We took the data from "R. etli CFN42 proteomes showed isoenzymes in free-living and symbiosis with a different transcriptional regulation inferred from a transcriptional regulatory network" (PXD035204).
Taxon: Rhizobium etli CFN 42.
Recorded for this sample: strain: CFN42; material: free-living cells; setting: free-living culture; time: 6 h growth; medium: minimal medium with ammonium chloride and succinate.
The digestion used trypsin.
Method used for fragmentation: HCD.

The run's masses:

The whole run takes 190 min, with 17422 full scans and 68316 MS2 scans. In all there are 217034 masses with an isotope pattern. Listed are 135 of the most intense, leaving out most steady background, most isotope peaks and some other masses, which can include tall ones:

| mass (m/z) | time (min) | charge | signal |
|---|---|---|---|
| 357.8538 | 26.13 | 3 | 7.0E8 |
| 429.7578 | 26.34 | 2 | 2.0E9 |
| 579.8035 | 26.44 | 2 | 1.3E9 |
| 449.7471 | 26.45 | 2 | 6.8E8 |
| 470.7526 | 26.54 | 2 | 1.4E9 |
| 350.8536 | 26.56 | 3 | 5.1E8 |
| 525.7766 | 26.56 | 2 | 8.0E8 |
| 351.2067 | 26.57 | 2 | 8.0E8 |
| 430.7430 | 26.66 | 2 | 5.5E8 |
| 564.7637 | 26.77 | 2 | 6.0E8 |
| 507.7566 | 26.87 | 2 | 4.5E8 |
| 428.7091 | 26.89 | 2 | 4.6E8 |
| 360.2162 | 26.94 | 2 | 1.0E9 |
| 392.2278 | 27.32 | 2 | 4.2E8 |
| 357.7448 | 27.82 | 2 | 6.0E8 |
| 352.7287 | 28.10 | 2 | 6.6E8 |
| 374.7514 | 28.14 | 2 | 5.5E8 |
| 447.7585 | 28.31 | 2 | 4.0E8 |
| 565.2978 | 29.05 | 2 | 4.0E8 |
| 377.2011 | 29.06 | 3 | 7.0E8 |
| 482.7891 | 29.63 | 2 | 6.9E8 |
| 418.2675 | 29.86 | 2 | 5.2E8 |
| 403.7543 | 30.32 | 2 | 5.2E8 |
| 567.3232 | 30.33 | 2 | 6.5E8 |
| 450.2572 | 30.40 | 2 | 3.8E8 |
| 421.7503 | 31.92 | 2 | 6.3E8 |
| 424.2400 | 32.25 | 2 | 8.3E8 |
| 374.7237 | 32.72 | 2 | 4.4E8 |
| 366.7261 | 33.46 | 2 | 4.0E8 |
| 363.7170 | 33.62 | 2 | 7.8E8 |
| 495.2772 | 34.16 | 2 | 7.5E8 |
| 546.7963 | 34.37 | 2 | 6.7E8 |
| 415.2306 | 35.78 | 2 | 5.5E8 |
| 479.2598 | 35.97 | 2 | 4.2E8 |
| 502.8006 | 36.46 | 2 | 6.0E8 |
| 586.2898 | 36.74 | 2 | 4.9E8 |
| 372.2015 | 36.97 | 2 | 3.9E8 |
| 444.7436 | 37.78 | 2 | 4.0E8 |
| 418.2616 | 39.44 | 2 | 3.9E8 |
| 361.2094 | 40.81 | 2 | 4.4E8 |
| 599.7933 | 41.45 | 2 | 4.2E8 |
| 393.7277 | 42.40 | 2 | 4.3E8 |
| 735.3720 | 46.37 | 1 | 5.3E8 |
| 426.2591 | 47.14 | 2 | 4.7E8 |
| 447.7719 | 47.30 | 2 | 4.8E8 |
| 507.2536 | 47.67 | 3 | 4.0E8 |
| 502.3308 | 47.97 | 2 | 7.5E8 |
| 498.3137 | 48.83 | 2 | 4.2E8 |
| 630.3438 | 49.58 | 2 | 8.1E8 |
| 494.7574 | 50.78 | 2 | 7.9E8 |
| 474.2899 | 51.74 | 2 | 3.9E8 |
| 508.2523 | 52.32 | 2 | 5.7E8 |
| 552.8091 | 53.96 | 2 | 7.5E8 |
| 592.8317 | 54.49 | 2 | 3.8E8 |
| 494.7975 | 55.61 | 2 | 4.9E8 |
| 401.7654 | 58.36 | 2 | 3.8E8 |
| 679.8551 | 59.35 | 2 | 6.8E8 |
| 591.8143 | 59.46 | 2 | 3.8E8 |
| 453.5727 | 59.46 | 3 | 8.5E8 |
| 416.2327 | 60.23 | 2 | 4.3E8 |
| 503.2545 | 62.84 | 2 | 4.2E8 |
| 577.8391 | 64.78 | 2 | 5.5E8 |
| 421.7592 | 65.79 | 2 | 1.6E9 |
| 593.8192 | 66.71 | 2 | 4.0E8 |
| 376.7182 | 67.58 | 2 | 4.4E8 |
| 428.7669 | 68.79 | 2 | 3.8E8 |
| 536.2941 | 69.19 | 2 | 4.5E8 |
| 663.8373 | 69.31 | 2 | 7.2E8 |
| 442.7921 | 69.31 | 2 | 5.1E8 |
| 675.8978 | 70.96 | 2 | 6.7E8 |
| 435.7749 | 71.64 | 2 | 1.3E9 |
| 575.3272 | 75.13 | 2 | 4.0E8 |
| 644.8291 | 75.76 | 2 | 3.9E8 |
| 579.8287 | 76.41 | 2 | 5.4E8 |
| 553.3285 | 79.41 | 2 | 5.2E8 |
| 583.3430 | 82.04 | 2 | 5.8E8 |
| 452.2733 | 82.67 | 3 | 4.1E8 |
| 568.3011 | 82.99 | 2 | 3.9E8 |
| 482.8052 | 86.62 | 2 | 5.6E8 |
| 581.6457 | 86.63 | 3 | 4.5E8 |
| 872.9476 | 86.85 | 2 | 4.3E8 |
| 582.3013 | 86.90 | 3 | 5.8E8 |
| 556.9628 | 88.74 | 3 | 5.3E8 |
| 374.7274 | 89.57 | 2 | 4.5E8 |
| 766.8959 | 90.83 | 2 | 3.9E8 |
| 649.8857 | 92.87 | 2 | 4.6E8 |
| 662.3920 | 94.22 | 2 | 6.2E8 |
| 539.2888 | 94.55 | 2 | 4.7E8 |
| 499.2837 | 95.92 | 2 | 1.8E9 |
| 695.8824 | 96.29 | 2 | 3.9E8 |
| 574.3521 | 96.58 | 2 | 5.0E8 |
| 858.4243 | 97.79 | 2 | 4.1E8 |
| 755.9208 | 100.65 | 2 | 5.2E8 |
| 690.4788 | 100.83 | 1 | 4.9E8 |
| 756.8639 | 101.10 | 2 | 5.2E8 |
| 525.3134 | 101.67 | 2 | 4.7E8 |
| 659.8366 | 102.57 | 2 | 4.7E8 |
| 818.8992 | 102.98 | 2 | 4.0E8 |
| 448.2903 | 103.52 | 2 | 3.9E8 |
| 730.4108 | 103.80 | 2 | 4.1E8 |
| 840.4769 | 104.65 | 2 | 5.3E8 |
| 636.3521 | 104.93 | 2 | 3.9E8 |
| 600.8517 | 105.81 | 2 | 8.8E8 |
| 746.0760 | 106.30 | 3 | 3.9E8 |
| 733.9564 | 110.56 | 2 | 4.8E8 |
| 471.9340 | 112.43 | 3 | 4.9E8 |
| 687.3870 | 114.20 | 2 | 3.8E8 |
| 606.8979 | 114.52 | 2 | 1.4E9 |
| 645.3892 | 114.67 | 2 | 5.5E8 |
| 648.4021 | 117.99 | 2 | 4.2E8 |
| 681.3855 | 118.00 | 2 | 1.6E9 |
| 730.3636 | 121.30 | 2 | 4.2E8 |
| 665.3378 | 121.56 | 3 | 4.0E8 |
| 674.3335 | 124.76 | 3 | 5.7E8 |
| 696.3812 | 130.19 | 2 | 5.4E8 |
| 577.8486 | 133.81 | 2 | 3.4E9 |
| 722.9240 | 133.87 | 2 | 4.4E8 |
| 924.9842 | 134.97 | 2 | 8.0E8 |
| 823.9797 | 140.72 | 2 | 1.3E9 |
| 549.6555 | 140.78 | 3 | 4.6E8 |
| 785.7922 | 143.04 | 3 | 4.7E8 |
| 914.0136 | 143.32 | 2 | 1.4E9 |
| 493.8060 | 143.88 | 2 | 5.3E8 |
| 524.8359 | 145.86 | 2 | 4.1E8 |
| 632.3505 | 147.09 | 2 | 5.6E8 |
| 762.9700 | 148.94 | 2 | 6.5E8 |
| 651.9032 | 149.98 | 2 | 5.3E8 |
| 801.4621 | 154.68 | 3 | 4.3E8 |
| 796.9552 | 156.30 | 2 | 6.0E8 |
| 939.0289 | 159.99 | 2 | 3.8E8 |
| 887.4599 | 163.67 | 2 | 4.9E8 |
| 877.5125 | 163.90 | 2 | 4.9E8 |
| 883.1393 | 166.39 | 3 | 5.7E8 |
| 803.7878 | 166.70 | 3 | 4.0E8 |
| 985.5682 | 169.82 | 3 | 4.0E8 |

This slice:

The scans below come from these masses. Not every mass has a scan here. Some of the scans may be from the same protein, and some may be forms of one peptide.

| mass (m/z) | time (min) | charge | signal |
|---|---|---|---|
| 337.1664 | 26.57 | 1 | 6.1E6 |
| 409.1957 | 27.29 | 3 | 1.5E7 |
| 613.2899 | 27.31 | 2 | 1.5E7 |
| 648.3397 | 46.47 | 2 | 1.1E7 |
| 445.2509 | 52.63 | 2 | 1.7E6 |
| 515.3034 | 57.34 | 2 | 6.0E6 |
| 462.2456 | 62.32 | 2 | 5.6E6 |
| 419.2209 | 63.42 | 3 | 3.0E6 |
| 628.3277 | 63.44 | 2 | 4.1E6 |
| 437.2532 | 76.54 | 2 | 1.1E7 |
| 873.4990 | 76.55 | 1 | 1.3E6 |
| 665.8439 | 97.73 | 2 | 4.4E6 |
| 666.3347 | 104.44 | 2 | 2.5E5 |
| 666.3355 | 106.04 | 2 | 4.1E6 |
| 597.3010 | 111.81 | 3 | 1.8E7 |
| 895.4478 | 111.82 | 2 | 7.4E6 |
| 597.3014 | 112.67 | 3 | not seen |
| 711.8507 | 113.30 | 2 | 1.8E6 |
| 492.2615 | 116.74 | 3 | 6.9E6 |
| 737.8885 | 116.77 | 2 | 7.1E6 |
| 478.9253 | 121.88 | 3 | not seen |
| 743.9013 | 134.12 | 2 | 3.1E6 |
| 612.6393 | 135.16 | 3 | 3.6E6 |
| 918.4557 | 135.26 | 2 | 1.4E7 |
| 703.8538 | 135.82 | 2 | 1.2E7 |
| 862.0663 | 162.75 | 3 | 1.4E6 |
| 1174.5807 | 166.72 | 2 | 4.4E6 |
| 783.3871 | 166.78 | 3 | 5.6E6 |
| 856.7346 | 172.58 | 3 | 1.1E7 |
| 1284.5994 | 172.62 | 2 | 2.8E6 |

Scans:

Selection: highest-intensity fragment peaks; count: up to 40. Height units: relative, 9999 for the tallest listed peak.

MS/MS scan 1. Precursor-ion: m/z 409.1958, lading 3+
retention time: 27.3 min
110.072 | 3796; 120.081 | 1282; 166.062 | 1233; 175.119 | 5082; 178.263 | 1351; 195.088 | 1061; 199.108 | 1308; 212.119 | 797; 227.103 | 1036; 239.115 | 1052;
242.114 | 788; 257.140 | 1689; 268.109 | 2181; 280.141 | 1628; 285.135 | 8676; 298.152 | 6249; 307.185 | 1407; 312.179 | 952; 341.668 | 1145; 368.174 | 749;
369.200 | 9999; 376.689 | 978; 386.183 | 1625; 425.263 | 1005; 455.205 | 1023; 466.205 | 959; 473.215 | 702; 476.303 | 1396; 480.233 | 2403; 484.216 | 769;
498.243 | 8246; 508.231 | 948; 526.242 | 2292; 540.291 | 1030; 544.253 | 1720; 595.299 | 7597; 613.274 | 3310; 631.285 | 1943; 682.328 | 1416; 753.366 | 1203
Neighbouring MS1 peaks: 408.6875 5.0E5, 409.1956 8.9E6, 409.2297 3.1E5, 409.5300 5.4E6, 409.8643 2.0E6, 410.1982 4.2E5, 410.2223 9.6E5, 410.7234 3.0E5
Assignment: FHTSASPEGHR, probability 0.99
Protein: Chaperone protein HtpG (htpG, Q2JZH2)
Peak identities: y1 (175.119), y2 (312.179), y3 (369.200), y4 (498.243), y5 (595.299), y5++ (298.152), y6 (682.328), y6++ (341.668), y7 (753.366), b2 (285.135), b3 (386.183), b4 (473.215), b5 (544.253), b6 (631.285), y4-H2O (480.233), b3-H2O (368.174), b4-H2O (455.205), b6-H2O (613.274), a2 (257.140), internal-GH (195.088), internal-PE-CO (199.108), internal-PE (227.103), internal-HT (239.115), immonium H (110.072), immonium F (120.081)

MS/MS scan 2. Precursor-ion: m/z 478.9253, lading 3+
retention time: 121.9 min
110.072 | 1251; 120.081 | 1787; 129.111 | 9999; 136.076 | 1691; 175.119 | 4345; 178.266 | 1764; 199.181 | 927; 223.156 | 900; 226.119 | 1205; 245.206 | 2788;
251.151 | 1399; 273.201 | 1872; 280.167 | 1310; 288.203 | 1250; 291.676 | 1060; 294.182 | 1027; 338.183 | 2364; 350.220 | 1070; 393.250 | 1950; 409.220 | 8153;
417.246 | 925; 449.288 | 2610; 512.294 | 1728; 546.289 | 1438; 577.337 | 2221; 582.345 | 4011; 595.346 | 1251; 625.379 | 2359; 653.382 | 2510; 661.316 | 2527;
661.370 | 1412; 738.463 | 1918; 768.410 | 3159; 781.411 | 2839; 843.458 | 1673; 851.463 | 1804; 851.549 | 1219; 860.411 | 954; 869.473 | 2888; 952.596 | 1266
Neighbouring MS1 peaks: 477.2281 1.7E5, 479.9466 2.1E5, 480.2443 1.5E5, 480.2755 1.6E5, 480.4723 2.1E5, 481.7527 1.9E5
Assignment: HIVVPDLDELER, probability 0.99
Protein: Transcriptional regulator protein, Fnr/CRP family (fnrNch, Q2K7D0)
Peak identities: y1 (175.119), y3 (417.246), y4 (546.289), y5 (661.316), b2 (251.151), b3 (350.220), b4 (449.288), b6 (661.370), a2 (223.156), immonium H (110.072)

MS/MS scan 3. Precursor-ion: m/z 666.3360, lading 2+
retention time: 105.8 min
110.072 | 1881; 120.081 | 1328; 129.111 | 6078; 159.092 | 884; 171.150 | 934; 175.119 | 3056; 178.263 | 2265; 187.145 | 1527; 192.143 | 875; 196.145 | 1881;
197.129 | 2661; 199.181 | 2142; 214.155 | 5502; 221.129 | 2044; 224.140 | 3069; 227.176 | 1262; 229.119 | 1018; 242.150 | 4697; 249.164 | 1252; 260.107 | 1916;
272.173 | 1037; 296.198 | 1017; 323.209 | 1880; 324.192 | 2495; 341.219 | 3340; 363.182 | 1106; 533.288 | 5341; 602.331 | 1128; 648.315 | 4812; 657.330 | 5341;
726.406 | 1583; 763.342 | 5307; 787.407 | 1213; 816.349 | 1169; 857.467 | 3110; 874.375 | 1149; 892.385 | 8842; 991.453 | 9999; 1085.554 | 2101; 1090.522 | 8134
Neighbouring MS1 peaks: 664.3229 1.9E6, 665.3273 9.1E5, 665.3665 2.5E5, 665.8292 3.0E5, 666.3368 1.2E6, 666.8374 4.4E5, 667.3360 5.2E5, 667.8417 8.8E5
Assignment: QLVVEDN[+0.9840]GIGMR, probability 0.99
Protein: Chaperone protein HtpG (htpG, Q2JZH2)
Peak identities: y1 (175.119), y3 (363.182), y5 (533.288), y6 (648.315), y7 (763.342), y8 (892.385), y9 (991.453), y10 (1090.522), b2 (242.150), b3 (341.219), y8-H2O (874.375), b2-H2O (224.140), b3-H2O (323.209), b3-NH3 (324.192), a2 (214.155), prec-H2O++ (657.330), internal-VE (229.119)

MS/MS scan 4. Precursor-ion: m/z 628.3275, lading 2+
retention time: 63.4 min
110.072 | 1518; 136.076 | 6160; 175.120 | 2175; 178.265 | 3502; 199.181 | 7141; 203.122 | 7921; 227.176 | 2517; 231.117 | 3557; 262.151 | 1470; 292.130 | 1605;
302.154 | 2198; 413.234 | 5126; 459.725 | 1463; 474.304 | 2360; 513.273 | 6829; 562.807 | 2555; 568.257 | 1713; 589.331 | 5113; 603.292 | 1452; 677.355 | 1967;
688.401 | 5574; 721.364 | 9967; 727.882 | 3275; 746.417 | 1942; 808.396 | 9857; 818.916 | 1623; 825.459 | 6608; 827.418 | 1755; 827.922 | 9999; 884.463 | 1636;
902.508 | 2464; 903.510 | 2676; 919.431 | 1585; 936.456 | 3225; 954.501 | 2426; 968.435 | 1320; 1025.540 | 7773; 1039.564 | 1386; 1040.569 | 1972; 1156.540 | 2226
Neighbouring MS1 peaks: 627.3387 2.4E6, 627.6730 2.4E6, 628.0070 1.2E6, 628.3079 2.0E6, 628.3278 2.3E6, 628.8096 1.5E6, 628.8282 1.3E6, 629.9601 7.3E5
Assignment: MVAEHVDVISR, probability 0.99
Protein: Chaperone protein HtpG (htpG, Q2JZH2)
Peak identities: y1 (175.120), y2 (262.151), y4 (474.304), y5 (589.331), y6 (688.401), y7 (825.459), y7++ (413.234), y8 (954.501), y9 (1025.540), y9++ (513.273), y10++ (562.807), b2 (231.117), b3 (302.154), b5 (568.257), a2 (203.122), immonium H (110.072)

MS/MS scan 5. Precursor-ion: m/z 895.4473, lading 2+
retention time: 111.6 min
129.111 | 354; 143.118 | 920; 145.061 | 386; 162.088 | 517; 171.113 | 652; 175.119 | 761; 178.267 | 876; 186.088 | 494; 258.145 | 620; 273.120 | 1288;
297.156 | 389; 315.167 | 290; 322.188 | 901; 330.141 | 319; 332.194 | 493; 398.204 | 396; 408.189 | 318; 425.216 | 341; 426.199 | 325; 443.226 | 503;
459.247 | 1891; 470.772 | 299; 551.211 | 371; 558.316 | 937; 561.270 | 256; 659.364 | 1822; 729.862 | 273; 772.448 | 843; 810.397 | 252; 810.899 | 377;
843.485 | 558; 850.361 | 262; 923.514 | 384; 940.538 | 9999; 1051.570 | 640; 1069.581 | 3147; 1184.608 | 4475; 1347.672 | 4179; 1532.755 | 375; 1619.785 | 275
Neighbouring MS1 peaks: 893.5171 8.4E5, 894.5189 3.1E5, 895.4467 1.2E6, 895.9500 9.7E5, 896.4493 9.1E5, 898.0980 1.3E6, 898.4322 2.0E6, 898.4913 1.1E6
Assignment: GLSGQYDEPALTVHFR, probability 0.99
Protein: Chaperone protein HtpG (htpG, Q2JZH2)
Peak identities: y1 (175.119), y2 (322.188), y3 (459.247), y4 (558.316), y5 (659.364), y6 (772.448), y7 (843.485), y8 (940.538), y8++ (470.772), y9 (1069.581), y10 (1184.608), y11 (1347.672), y13 (1532.755), y14 (1619.785), y14++ (810.397), b2 (171.113), b3 (258.145), b4 (315.167), b5 (443.226), b8 (850.361), y8-NH3 (923.514), y9-H2O (1051.570), y12-NH3++ (729.862), b4-H2O (297.156), b5-H2O (425.216), b5-NH3 (426.199), a2 (143.118), internal-SG (145.061), internal-GQ (186.088), internal-SGQ (273.120), y14++ 13C (810.899)

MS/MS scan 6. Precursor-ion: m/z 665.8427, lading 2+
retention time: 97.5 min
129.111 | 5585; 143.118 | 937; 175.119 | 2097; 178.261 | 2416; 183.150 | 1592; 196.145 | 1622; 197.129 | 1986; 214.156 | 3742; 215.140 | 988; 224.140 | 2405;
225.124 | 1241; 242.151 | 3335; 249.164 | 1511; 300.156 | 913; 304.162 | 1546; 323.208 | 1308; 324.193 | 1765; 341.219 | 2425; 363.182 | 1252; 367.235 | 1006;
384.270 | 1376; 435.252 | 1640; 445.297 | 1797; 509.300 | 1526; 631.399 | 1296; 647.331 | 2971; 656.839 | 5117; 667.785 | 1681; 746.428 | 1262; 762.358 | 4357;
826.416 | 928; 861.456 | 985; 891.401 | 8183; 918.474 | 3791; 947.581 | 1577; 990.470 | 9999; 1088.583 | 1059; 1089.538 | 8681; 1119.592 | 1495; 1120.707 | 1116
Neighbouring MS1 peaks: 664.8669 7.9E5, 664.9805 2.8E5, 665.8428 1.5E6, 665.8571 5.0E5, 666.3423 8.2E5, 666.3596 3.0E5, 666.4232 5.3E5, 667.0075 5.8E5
Relative to scan 3, the neutral mass is about 0.99 Da lighter. Recurring here: scan 3's b2, b3, y1 and y3. Moved by the same mass: scan 3's y6 to 647.331, y7 to 762.358, y8 to 891.401, y9 to 990.470, y10 to 1089.538.
Assignment: QLVVEDNGIGMR, probability 0.99
Protein: Chaperone protein HtpG (htpG, Q2JZH2)
Peak identities: y1 (175.119), y3 (363.182), y6 (647.331), y7 (762.358), y8 (891.401), y9 (990.470), y10 (1089.538), b2 (242.151), b3 (341.219), b2-H2O (224.140), b2-NH3 (225.124), b3-H2O (323.208), b3-NH3 (324.193), a2 (214.156), prec-H2O++ (656.839)

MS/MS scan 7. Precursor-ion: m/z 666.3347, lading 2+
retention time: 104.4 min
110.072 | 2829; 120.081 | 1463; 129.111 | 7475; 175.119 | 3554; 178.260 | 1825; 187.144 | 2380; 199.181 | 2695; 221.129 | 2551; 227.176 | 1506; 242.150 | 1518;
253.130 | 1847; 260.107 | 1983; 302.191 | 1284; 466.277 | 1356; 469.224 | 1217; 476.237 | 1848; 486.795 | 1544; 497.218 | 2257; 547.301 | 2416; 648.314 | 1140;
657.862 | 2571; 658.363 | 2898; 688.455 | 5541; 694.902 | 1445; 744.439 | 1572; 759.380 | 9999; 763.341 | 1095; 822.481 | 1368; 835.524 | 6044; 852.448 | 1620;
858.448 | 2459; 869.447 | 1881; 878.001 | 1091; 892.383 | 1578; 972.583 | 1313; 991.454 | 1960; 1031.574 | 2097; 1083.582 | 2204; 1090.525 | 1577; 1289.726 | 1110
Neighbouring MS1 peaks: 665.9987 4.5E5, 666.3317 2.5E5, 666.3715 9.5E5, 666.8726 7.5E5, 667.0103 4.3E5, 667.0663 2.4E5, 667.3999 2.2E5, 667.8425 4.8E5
Same precursor as scan 3. Shared peaks include that scan's b2, y1, y6, y7, y8, y9 and y10.
Assignment: QLVVEDN[+0.9840]GIGMR, probability 0.80
Protein: Chaperone protein HtpG (htpG, Q2JZH2), if the peptide is right
Peak identities: y1 (175.119), y6 (648.314), y7 (763.341), y8 (892.383), y9 (991.454), y10 (1090.525), b2 (242.150)

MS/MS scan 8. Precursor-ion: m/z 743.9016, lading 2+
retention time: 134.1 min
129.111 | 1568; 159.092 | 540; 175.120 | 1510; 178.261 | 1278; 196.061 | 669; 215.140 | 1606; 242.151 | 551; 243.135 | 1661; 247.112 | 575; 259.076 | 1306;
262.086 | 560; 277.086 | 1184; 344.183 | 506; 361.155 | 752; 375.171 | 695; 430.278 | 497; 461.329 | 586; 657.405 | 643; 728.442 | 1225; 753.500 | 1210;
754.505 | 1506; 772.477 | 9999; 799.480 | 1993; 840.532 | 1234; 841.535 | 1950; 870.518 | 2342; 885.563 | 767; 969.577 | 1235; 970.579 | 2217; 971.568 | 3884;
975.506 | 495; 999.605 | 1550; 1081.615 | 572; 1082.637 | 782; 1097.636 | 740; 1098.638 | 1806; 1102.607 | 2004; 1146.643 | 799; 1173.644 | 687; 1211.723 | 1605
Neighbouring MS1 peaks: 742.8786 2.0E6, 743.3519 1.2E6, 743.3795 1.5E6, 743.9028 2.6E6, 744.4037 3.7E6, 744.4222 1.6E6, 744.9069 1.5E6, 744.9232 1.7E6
Assignment: EM[+15.9949]IQESPILAAIR, probability 0.99
Protein: Chaperone protein HtpG (htpG, Q2JZH2)
Peak identities: y1 (175.120), y4 (430.278), y7 (753.500), y8 (840.532), y9 (969.577), y10 (1097.636), b2 (277.086), b2-H2O (259.076)

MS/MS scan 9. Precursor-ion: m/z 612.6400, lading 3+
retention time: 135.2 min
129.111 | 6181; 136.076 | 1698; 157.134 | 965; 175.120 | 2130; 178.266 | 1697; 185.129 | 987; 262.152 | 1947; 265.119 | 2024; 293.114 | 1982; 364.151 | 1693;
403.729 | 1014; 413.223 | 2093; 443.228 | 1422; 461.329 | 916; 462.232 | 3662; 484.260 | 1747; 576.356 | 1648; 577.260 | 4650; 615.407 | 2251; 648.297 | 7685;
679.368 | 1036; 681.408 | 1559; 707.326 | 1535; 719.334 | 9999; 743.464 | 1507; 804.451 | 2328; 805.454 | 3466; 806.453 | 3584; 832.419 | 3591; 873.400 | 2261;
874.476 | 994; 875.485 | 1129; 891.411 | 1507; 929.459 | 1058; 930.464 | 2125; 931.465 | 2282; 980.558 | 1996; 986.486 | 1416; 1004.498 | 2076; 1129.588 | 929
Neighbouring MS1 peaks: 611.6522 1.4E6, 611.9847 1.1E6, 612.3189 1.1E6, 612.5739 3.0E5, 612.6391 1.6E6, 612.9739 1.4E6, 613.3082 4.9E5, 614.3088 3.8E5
Assignment: YEAIETPSLLAADAESR, probability 0.99
Protein: Chaperone protein HtpG (htpG, Q2JZH2)
Peak identities: y1 (175.120), y2 (262.152), y4 (462.232), y5 (577.260), y6 (648.297), y7 (719.334), y8 (832.419), y11 (1129.588), b2 (293.114), b3 (364.151), b6 (707.326), b8 (891.411), b9 (1004.498), b8-H2O (873.400), b9-H2O (986.486), a2 (265.119), internal-AI-CO (157.134), internal-AI (185.129), immonium Y (136.076)

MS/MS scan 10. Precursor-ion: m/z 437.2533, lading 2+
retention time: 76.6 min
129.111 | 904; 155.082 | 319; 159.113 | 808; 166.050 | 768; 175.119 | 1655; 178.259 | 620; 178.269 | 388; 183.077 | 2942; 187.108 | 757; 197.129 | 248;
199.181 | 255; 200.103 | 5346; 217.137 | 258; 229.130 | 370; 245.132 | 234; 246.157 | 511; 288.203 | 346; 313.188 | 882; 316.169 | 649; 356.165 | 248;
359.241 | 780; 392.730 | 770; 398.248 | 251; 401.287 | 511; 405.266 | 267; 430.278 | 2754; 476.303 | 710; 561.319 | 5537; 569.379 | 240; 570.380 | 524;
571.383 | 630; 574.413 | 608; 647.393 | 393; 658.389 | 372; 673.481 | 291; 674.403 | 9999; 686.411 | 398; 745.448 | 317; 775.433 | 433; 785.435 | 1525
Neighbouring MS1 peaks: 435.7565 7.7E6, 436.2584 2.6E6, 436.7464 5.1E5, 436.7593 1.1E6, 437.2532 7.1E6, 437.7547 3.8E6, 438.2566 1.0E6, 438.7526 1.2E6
Assignment: AQLMALAR, probability 0.99
Protein: Chaperone protein HtpG (htpG, Q2JZH2)
Peak identities: y1 (175.119), y2 (246.157), y3 (359.241), y4 (430.278), y5 (561.319), y6 (674.403), b2 (200.103), b3 (313.188), y2-NH3 (229.130), y7-NH3 (785.435), b2-NH3 (183.077), internal-LM-CO (217.137), internal-LM (245.132), internal-LMA (316.169)

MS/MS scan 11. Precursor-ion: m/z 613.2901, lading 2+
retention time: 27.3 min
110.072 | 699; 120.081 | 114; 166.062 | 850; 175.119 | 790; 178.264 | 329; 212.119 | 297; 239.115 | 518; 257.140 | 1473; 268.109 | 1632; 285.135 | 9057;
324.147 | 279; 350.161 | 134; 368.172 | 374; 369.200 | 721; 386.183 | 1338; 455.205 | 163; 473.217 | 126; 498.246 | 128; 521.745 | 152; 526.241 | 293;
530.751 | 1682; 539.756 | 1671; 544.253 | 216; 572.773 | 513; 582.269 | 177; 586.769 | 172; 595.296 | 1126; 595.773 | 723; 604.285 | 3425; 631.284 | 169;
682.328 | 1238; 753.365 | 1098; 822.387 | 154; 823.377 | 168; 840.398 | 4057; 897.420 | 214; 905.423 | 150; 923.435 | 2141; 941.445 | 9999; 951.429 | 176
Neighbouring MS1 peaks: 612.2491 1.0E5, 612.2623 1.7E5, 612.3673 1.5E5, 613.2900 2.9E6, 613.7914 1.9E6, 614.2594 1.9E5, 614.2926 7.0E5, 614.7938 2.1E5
The same neutral mass as scan 1, in a different charge state and at about the same time. The peaks in common include scan 1's b5, b6, y1, y3, y4, y5, y6 and y7.
Assignment: FHTSASPEGHR, probability 0.99
Protein: Chaperone protein HtpG (htpG, Q2JZH2)
Peak identities: y1 (175.119), y3 (369.200), y4 (498.246), y5 (595.296), y6 (682.328), y7 (753.365), y8 (840.398), y9 (941.445), y10++ (539.756), b2 (285.135), b3 (386.183), b4 (473.217), b5 (544.253), b6 (631.284), y8-H2O (822.387), y8-NH3 (823.377), y9-H2O (923.435), y10-H2O++ (530.751), b3-H2O (368.172), b4-H2O (455.205), a2 (257.140), prec-H2O++ (604.285), internal-HT (239.115), immonium H (110.072), immonium F (120.081)

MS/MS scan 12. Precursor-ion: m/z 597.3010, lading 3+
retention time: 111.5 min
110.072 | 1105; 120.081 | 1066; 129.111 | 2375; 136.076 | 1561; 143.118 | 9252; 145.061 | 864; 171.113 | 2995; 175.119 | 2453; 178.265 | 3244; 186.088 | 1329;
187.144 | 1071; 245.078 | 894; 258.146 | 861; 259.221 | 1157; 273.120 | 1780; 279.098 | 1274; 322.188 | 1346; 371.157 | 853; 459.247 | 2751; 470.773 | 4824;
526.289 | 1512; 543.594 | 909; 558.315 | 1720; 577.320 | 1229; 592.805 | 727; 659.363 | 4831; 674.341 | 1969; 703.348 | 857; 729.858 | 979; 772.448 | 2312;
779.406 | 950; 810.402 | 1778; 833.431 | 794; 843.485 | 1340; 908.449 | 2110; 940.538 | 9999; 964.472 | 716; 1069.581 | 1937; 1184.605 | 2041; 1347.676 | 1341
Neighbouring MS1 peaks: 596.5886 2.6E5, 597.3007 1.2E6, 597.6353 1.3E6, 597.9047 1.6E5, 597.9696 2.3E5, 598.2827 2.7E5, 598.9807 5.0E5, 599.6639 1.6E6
The same neutral mass as scan 5, at another charge and at about the same time. The peaks in common include scan 5's y6, y7, y8, y8++, y9, y10, y11 and y14++.
Assignment: GLSGQYDEPALTVHFR, probability 0.99
Protein: Chaperone protein HtpG (htpG, Q2JZH2)
Peak identities: y1 (175.119), y2 (322.188), y3 (459.247), y4 (558.315), y5 (659.363), y6 (772.448), y7 (843.485), y8 (940.538), y8++ (470.773), y9 (1069.581), y10 (1184.605), y10++ (592.805), y11 (1347.676), y11++ (674.341), y14++ (810.402), b2 (171.113), b3 (258.146), y9-H2O++ (526.289), y12-NH3++ (729.858), a2 (143.118), internal-SG (145.061), internal-GQ (186.088), internal-DE (245.078), internal-SGQ (273.120), internal-YD (279.098), immonium H (110.072), immonium F (120.081), immonium Y (136.076)

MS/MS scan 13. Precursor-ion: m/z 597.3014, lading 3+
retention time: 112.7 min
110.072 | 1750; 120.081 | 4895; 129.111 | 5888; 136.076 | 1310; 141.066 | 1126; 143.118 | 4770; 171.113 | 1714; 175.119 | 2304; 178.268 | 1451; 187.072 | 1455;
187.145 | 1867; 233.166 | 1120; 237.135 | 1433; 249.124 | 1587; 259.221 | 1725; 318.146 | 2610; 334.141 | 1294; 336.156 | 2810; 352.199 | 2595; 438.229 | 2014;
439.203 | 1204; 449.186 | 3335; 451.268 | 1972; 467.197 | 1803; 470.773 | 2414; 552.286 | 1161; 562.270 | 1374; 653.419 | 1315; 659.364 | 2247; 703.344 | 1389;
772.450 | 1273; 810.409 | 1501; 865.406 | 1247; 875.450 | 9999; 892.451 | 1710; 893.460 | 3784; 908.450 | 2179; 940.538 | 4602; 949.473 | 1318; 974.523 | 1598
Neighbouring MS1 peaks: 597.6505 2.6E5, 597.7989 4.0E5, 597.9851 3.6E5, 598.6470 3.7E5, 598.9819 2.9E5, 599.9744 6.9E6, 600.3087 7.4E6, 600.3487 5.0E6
The same precursor as scan 12. The peaks in common include scan 12's b2, y1, y5, y6, y8 and y8++.
Assignment: GLSGQYDEPALTVHFR, probability 0.90
Protein: Chaperone protein HtpG (htpG, Q2JZH2)
Peak identities: y1 (175.119), y5 (659.364), y6 (772.450), y8 (940.538), y8++ (470.773), b2 (171.113), a2 (143.118), internal-LTVH (451.268), immonium H (110.072), immonium F (120.081), immonium Y (136.076)

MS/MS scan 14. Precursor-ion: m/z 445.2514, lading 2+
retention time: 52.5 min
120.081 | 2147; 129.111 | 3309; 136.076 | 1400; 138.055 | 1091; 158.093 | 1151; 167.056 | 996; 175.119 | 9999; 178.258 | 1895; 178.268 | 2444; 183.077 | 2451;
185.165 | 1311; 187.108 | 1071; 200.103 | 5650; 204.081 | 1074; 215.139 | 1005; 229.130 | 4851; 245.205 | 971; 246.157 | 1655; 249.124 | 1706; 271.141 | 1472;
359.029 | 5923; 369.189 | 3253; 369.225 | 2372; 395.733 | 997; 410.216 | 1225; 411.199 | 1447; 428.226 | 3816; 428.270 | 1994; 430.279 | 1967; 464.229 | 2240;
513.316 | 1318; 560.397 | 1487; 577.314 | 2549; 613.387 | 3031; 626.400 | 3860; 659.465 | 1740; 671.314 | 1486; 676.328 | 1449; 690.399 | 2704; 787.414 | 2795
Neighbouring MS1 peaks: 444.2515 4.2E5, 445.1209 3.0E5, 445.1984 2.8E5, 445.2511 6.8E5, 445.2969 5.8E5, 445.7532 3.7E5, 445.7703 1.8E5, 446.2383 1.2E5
Against scan 10, this peptide measures about 16.00 Da heavier. Shared peaks include that scan's b2, y1, y2 and y4. Moved by the same mass: that scan's y5 to 577.314, y6 to 690.399.
Assignment: AQLM[+15.9949]ALAR, probability 0.99
Protein: Chaperone protein HtpG (htpG, Q2JZH2)
Peak identities: y1 (175.119), y2 (246.157), y4 (430.279), y5 (577.314), y6 (690.399), b2 (200.103), y1-NH3 (158.093), y2-NH3 (229.130), y5-CH4SO (513.316), y6-CH4SO (626.400), b2-NH3 (183.077)

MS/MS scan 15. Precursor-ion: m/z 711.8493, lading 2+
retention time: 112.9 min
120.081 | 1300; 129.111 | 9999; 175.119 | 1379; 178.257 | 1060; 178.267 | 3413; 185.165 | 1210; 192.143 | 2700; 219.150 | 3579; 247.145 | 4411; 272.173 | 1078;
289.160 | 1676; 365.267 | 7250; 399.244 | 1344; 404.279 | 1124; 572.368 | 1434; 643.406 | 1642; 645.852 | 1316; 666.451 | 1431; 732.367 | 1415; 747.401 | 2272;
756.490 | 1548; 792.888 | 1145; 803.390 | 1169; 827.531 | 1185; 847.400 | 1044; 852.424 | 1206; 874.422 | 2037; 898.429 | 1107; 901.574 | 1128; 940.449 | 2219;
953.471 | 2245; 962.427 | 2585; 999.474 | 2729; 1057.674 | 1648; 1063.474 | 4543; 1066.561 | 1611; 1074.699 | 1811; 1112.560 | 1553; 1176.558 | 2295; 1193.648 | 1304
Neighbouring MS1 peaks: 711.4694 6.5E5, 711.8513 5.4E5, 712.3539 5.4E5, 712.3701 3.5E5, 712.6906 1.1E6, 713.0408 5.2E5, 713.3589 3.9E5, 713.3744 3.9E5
Assignment: VFITDDAELM[+15.9949]PR, probability 0.99
Protein: Chaperone protein HtpG (htpG, Q2JZH2)
Peak identities: y1 (175.119), y2 (272.173), y6 (732.367), y7 (847.400), y8 (962.427), y9 (1063.474), y10 (1176.558), b2 (247.145), y8-CH4SO (898.429), y9-CH4SO (999.474), y10-CH4SO (1112.560), a2 (219.150), immonium F (120.081)

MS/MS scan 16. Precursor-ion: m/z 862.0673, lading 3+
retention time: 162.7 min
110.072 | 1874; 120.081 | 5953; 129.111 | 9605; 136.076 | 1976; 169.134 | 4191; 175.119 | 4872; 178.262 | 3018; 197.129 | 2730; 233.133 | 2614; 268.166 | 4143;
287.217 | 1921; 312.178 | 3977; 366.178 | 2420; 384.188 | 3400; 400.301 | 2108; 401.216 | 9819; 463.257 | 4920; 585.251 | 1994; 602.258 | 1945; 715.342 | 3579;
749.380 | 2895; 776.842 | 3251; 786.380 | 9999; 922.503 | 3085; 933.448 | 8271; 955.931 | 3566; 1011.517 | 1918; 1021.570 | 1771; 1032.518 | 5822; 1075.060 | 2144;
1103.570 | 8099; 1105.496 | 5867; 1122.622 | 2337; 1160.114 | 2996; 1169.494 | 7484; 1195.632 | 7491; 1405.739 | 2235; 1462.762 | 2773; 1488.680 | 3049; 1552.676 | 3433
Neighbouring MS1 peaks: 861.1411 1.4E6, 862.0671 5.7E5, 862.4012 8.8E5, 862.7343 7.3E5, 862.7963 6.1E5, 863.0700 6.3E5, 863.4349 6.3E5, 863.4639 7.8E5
Assignment: HEYTALAFVPGTQPFDM[+15.9949]FDPER, probability 0.90
Protein: Chaperone protein HtpG (htpG, Q2JZH2)
Peak identities: y1 (175.119), y3 (401.216), y9 (1169.494), y9++ (585.251), y13 (1552.676), y13++ (776.842), b5 (602.258), b6 (715.342), b7 (786.380), b8 (933.448), b9 (1032.518), y3-NH3 (384.188), y9-CH4SO (1105.496), y13-CH4SO (1488.680), internal-VP-CO (169.134), internal-VP (197.129), immonium H (110.072), immonium F (120.081), immonium Y (136.076)

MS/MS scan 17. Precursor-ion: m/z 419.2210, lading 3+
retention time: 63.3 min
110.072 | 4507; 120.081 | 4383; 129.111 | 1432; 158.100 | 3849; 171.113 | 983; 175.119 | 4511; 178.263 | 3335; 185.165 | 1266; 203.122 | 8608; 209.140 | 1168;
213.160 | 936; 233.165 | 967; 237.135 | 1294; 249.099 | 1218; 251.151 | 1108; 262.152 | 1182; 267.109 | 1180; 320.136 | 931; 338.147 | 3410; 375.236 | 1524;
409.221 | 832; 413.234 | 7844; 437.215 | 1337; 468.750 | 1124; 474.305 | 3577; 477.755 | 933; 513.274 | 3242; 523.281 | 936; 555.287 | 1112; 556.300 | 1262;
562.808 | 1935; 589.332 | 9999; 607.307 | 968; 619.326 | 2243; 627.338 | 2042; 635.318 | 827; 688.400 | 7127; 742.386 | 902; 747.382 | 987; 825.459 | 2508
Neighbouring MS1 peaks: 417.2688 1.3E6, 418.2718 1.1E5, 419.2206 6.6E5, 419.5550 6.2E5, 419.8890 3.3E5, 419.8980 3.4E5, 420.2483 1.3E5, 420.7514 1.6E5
Same neutral mass as scan 4, at another charge and at about the same time. Recurring here: that scan's y2, y4, y5, y6, y7, y7++, y9++ and y10++.
Assignment: MVAEHVDVISR, probability 0.99
Protein: Chaperone protein HtpG (htpG, Q2JZH2)
Peak identities: y1 (175.119), y2 (262.152), y3 (375.236), y4 (474.305), y5 (589.332), y6 (688.400), y7 (825.459), y7++ (413.234), y8++ (477.755), y9++ (513.274), y10++ (562.808), y8-H2O++ (468.750), a2 (203.122), internal-VA (171.113), internal-VI-CO (185.165), internal-HV-CO (209.140), internal-VI (213.160), internal-HV (237.135), internal-EH-H2O (249.099), internal-EH (267.109), internal-AEH-H2O (320.136), internal-AEH (338.147), internal-VAEH (437.215), immonium H (110.072)

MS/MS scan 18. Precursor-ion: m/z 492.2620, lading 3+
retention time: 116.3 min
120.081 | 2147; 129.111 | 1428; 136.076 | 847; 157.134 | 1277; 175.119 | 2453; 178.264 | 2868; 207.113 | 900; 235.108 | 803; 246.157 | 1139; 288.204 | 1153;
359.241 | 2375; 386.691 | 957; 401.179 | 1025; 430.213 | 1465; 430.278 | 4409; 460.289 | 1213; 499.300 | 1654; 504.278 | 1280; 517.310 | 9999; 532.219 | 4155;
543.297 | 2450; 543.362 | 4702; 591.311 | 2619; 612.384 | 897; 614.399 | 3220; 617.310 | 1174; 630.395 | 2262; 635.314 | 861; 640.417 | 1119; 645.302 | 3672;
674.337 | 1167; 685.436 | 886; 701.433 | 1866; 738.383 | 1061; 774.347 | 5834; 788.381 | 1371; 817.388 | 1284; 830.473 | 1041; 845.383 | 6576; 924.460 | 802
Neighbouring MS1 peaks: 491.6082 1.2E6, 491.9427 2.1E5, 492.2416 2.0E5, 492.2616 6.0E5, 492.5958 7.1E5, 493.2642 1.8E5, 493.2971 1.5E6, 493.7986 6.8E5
Assignment: RDEMIEALGTIAR, probability 0.99
Protein: Chaperone protein HtpG (htpG, Q2JZH2)
Peak identities: y1 (175.119), y2 (246.157), y3 (359.241), y4 (460.289), y5 (517.310), y6 (630.395), y7 (701.433), y8 (830.473), b3 (401.179), b4 (532.219), b5 (645.302), b6 (774.347), b7 (845.383), y5-H2O (499.300), y6-H2O (612.384), a5 (617.310), a7 (817.388)

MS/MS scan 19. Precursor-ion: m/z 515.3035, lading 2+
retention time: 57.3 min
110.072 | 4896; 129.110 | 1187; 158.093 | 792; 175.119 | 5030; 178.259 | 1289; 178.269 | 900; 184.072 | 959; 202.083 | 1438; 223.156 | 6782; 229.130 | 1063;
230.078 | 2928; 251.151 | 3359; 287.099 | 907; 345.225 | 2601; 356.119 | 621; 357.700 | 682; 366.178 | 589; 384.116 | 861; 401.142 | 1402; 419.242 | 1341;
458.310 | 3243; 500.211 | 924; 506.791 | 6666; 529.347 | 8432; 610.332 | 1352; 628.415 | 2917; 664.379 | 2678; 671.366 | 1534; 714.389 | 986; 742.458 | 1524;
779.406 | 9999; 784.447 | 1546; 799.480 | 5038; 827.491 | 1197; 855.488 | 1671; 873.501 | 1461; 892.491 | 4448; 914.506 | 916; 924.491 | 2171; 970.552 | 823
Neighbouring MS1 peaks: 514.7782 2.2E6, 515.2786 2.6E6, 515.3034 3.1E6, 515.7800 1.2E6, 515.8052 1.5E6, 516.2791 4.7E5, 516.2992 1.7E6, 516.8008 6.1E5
Assignment: RAQLMALAR, probability 0.99
Protein: Chaperone protein HtpG (htpG, Q2JZH2)
Peak identities: y1 (175.119), y8 (873.501), b6 (671.366), b7 (784.447), b8 (855.488), y1-NH3 (158.093), y2-NH3 (229.130), b8-H2O++ (419.242), a8 (827.491), prec-NH3++ (506.791)
Probable co-eluting peptide: NDGNVAIAVR (2+), giving b2 (230.078), b3 (287.099), y3 (345.225), b4 (401.142), y4 (458.310), b5 (500.211), y5 (529.347), y6 (628.415), y7 (742.458), y8 (799.480), y9 (914.506)

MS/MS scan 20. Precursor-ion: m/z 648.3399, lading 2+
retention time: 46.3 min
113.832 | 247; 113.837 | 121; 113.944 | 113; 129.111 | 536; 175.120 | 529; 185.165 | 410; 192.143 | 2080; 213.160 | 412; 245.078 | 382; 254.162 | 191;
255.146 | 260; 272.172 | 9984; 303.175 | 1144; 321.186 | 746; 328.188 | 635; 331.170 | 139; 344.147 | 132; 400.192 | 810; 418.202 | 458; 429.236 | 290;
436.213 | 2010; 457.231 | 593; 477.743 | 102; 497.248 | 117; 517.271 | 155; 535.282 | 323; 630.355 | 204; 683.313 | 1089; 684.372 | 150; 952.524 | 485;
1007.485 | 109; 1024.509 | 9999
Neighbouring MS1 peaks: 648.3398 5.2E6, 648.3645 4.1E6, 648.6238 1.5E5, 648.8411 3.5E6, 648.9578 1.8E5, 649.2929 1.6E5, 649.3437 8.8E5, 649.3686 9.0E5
Assignment: ILDGERPQDPR, probability 0.80
Protein: Chaperone protein HtpG (htpG, Q2JZH2), if the peptide is right
Peak identities: y1 (175.120), y2 (272.172), y8++ (477.743), b6 (684.372), b9 (1024.509), y2-H2O (254.162), y2-NH3 (255.146), y4-H2O (497.248), b9-NH3 (1007.485)

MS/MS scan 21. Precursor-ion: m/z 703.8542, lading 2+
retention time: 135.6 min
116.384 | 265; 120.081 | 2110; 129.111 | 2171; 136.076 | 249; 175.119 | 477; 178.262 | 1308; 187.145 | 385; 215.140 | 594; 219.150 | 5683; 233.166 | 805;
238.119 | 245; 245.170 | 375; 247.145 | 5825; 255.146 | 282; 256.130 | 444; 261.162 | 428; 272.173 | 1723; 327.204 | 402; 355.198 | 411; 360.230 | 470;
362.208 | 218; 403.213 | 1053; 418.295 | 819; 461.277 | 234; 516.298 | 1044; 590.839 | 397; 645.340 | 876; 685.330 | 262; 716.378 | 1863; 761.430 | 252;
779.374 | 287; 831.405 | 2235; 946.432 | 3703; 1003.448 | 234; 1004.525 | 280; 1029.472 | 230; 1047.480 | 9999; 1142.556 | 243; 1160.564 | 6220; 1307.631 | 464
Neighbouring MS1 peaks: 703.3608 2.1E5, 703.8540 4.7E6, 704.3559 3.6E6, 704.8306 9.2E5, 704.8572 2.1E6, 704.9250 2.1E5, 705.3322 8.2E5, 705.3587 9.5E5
Relative to scan 15, this peptide measures about 15.99 Da lighter. The peaks in common include that scan's b2, y1 and y2. Moved by the same mass: scan 15's y6 to 716.378, y7 to 831.405, y8 to 946.432, y9 to 1047.480, y10 to 1160.564.
Assignment: VFITDDAELMPR, probability 0.99
Protein: Chaperone protein HtpG (htpG, Q2JZH2)
Peak identities: y1 (175.119), y2 (272.173), y3 (403.213), y4 (516.298), y5 (645.340), y6 (716.378), y7 (831.405), y8 (946.432), y9 (1047.480), y10 (1160.564), y11 (1307.631), b2 (247.145), b3 (360.230), b4 (461.277), y2-NH3 (255.146), y9-H2O (1029.472), y10-H2O (1142.556), a2 (219.150), internal-IT-CO (187.145), internal-IT (215.140), internal-FI-CO (233.166), internal-FI (261.162), internal-FIT (362.208), immonium F (120.081)

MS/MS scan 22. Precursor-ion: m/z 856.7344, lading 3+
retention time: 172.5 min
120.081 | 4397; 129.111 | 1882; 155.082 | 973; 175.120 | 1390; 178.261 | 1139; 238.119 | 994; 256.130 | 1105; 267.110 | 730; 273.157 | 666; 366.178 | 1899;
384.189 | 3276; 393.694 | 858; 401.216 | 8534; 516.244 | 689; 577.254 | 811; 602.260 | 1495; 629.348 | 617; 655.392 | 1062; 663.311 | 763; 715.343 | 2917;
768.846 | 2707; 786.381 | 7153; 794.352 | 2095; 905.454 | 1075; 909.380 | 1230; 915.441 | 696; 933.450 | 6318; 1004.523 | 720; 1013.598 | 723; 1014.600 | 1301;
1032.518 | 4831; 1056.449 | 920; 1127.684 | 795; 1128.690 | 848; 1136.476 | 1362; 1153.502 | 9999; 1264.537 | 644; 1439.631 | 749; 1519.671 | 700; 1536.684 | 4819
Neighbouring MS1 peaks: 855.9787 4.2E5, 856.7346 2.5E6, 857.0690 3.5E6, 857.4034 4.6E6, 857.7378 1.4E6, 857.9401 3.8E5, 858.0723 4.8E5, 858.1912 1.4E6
Relative to scan 16, the neutral mass is about 16.00 Da lighter. Recurring here: that scan's b5, b6, b7, b8, b9, y1 and y3. Shifted by that mass, divided by the ion's charge: scan 16's y9 to 1153.502, y9++ to 577.254, y13 to 1536.684, y13++ to 768.846.
Assignment: HEYTALAFVPGTQPFDMFDPER, probability 0.99
Protein: Chaperone protein HtpG (htpG, Q2JZH2)
Peak identities: y1 (175.120), y3 (401.216), y4 (516.244), y5 (663.311), y6 (794.352), y7 (909.380), y8 (1056.449), y9 (1153.502), y9++ (577.254), y12 (1439.631), y13 (1536.684), y13++ (768.846), b2 (267.110), b5 (602.260), b6 (715.343), b7 (786.381), b7++ (393.694), b8 (933.450), b9 (1032.518), y3-NH3 (384.189), y9-NH3 (1136.476), y10-NH3 (1264.537), y13-NH3 (1519.671), b8-H2O (915.441), a8 (905.454), a9 (1004.523), internal-PG (155.082), internal-PGT-H2O (238.119), internal-PGT (256.130), immonium F (120.081)

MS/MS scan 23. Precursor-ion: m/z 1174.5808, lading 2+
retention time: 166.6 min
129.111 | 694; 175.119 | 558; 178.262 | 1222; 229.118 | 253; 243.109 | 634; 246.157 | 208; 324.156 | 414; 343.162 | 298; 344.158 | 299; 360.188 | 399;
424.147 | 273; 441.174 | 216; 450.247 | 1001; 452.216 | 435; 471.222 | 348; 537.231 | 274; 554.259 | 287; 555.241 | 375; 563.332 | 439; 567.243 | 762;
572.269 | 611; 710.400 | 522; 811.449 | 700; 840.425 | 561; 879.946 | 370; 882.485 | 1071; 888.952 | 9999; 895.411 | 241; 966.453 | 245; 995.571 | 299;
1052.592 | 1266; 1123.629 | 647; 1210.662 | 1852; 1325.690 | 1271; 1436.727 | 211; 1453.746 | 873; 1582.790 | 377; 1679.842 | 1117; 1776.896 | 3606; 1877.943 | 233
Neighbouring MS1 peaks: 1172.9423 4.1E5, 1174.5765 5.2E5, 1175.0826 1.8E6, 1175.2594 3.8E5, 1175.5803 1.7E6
Assignment: LDNQTPPEQDSAGLATFIGFAR, probability 0.99
Protein: Chaperone protein HtpG (htpG, Q2JZH2)
Peak identities: y1 (175.119), y2 (246.157), y4 (450.247), y5 (563.332), y6 (710.400), y7 (811.449), y8 (882.485), y9 (995.571), y10 (1052.592), y11 (1123.629), y12 (1210.662), y13 (1325.690), y14 (1453.746), y15 (1582.790), y16 (1679.842), y16++ (840.425), y17 (1776.896), y17++ (888.952), y18 (1877.943), b2 (229.118), b3 (343.162), b4 (471.222), b5 (572.269), b8 (895.411), y14-NH3 (1436.727), y17-H2O++ (879.946), b5-H2O (554.259), b5-NH3 (555.241), internal-NQ (243.109), internal-PPE (324.156), internal-NQT (344.158), internal-PPEQ (452.216), internal-PPEQD (567.243)

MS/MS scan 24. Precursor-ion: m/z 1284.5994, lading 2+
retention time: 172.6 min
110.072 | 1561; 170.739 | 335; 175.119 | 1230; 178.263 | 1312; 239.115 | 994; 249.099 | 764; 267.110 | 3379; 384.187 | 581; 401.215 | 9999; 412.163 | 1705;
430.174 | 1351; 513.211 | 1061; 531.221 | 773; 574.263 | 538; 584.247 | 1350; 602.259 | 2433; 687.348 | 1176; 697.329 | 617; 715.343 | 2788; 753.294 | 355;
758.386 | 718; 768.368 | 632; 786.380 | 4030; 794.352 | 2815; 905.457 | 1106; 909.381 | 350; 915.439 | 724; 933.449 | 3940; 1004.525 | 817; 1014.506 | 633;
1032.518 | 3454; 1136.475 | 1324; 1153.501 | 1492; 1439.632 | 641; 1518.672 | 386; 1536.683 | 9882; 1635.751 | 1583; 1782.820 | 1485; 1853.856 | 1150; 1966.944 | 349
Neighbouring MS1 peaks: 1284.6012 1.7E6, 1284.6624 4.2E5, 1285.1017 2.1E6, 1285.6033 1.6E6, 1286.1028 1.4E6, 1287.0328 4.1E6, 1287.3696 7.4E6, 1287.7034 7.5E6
The same neutral mass as scan 22, in a different charge state and at about the same time. Recurring here: that scan's b9, y1, y3, y6, y7, y9, y12 and y13.
Assignment: HEYTALAFVPGTQPFDMFDPER, probability 0.99
Protein: Chaperone protein HtpG (htpG, Q2JZH2)
Peak identities: y1 (175.119), y3 (401.215), y6 (794.352), y7 (909.381), y9 (1153.501), y12 (1439.632), y13 (1536.683), y14 (1635.751), y15 (1782.820), y16 (1853.856), y17 (1966.944), b2 (267.110), b3 (430.174), b4 (531.221), b5 (602.259), b6 (715.343), b7 (786.380), b8 (933.449), b9 (1032.518), y3-NH3 (384.187), y9-NH3 (1136.475), y13-H2O (1518.672), b2-H2O (249.099), b3-H2O (412.163), b4-H2O (513.211), b5-H2O (584.247), b6-H2O (697.329), b7-H2O (768.368), b8-H2O (915.439), b9-H2O (1014.506), a2 (239.115), a5 (574.263), a6 (687.348), a7 (758.386), a8 (905.457), a9 (1004.525), internal-PFDMFD (753.294), immonium H (110.072)

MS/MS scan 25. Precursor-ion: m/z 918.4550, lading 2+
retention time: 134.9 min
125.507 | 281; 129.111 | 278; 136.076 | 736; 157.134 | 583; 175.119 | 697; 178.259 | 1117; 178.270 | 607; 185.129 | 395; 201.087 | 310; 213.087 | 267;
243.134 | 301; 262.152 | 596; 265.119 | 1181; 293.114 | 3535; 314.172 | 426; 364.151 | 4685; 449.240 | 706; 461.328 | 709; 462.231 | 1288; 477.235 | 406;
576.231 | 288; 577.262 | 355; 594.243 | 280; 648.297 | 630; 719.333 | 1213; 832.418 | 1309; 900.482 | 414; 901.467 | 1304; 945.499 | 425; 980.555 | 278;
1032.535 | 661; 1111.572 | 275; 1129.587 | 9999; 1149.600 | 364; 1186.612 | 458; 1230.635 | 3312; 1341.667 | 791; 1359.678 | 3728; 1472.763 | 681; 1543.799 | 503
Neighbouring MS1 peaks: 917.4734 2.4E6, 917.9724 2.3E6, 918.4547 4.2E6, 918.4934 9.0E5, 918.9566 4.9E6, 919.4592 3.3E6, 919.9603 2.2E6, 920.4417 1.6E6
The same neutral mass as scan 9, in a different charge state and at about the same time. The peaks in common include scan 9's y1, y2, y4, y5, y6, y7, y8 and y11.
Assignment: YEAIETPSLLAADAESR, probability 0.99
Protein: Chaperone protein HtpG (htpG, Q2JZH2)
Peak identities: y1 (175.119), y2 (262.152), y4 (462.231), y5 (577.262), y6 (648.297), y7 (719.333), y8 (832.418), y9 (945.499), y10 (1032.535), y11 (1129.587), y12 (1230.635), y13 (1359.678), y14 (1472.763), y15 (1543.799), b2 (293.114), b3 (364.151), b4 (477.235), y11-H2O (1111.572), y13-H2O (1341.667), a2 (265.119), a4 (449.240), internal-AI-CO (157.134), internal-AI (185.129), internal-EA (201.087), internal-IE (243.134), internal-EAI (314.172), immonium Y (136.076)

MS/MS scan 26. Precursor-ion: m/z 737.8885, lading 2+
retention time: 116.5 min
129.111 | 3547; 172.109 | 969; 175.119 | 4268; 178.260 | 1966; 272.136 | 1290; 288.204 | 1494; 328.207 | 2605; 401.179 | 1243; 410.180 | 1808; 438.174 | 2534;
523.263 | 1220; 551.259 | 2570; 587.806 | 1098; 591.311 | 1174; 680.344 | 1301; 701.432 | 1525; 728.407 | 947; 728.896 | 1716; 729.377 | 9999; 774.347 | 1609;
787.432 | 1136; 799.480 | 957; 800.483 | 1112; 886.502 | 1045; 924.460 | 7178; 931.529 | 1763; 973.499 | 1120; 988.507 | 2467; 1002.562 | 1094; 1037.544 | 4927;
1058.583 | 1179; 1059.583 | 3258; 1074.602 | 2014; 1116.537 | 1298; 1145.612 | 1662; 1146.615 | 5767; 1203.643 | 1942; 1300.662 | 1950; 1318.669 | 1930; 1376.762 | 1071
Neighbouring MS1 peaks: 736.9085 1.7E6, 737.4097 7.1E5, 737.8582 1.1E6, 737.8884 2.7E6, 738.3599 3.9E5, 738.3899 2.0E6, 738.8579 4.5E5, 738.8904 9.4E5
The same neutral mass as scan 18, at another charge and at about the same time. Shared peaks include that scan's b3, b6, y1 and y7.
Assignment: RDEMIEALGTIAR, probability 0.99
Protein: Chaperone protein HtpG (htpG, Q2JZH2)
Peak identities: y1 (175.119), y7 (701.432), y10 (1074.602), y11 (1203.643), y12 (1318.669), b2 (272.136), b3 (401.179), b6 (774.347), b10 (1116.537), b12 (1300.662), prec-NH3++ (729.377)
Probable co-eluting peptide: DGAGHLWFSSEIR (2+), giving y2 (288.204), b5 (438.174), b6 (551.259), y5 (591.311), y7 (924.460), y8 (1037.544)

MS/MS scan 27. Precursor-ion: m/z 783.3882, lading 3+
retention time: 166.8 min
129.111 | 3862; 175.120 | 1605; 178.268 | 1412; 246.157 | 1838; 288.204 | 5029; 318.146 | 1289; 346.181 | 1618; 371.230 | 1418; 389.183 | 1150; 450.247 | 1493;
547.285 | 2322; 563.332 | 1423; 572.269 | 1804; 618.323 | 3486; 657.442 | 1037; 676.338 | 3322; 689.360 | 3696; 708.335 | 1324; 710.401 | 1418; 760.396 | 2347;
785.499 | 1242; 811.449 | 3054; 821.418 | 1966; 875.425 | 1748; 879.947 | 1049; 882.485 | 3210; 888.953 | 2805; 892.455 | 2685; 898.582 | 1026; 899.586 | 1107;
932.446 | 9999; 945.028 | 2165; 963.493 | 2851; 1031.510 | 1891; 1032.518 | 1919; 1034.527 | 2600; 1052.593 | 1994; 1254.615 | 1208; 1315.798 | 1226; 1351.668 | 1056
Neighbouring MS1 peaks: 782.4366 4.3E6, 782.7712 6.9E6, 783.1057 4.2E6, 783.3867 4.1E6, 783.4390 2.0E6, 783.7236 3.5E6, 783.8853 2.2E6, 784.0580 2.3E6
The same neutral mass as scan 23, at another charge and at about the same time. Recurring here: scan 23's y2, y4, y5, y6, y7, y8, y10 and y17++.
Assignment: LDNQTPPEQDSAGLATFIGFAR, probability 0.90
Protein: Chaperone protein HtpG (htpG, Q2JZH2)
Peak identities: y1 (175.120), y2 (246.157), y4 (450.247), y5 (563.332), y6 (710.401), y7 (811.449), y8 (882.485), y10 (1052.593), y17++ (888.953), b5 (572.269), y17-H2O++ (879.947)

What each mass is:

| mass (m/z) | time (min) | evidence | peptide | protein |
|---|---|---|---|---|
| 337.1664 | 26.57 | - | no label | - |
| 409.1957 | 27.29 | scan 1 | FHTSASPEGHR | htpG |
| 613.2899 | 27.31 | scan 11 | FHTSASPEGHR | htpG |
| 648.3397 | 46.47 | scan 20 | ILDGERPQDPR (uncertain) | htpG, if the peptide is right |
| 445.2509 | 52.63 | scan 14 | AQLM[+15.9949]ALAR | htpG |
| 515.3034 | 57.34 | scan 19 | RAQLMALAR | htpG |
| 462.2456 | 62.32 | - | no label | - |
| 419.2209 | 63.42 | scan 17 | MVAEHVDVISR | htpG |
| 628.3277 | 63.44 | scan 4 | MVAEHVDVISR | htpG |
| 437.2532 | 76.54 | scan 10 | AQLMALAR | htpG |
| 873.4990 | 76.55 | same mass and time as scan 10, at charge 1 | AQLMALAR | htpG |
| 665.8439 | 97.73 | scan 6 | QLVVEDNGIGMR | htpG |
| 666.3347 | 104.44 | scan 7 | QLVVEDN[+0.9840]GIGMR (uncertain) | htpG, if the peptide is right |
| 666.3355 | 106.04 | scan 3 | QLVVEDN[+0.9840]GIGMR | htpG |
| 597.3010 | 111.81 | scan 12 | GLSGQYDEPALTVHFR | htpG |
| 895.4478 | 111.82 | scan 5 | GLSGQYDEPALTVHFR | htpG |
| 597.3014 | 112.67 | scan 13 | GLSGQYDEPALTVHFR | htpG |
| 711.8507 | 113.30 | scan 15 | VFITDDAELM[+15.9949]PR | htpG |
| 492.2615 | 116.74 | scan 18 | RDEMIEALGTIAR | htpG |
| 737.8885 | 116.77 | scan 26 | RDEMIEALGTIAR | htpG |
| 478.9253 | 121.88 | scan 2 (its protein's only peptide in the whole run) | HIVVPDLDELER | fnrNch (rests on one peptide) |
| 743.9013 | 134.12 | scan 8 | EM[+15.9949]IQESPILAAIR | htpG |
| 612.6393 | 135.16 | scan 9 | YEAIETPSLLAADAESR | htpG |
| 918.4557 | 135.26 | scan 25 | YEAIETPSLLAADAESR | htpG |
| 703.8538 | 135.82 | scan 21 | VFITDDAELMPR | htpG |
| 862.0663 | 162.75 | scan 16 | HEYTALAFVPGTQPFDM[+15.9949]FDPER | htpG |
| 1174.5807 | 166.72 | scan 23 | LDNQTPPEQDSAGLATFIGFAR | htpG |
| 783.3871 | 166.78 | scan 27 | LDNQTPPEQDSAGLATFIGFAR | htpG |
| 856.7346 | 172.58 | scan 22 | HEYTALAFVPGTQPFDMFDPER | htpG |
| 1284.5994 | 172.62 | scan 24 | HEYTALAFVPGTQPFDMFDPER | htpG |

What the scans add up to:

- Scans 1, 3, 4, 5, 6, 8, 9, 10, 11, 12, 13, 14, 15, 16, 17, 18, 19, 21, 22, 23, 24, 25, 26 and 27: 12 peptides of Chaperone protein HtpG (htpG, Q2JZH2). These scans cover residues 53-69, 80-104, 138-148, 253-268, 273-294, 305-316, 337-349, 393-412 and 494-515 of its 630 residues. Scans 7 and 20 may belong here too.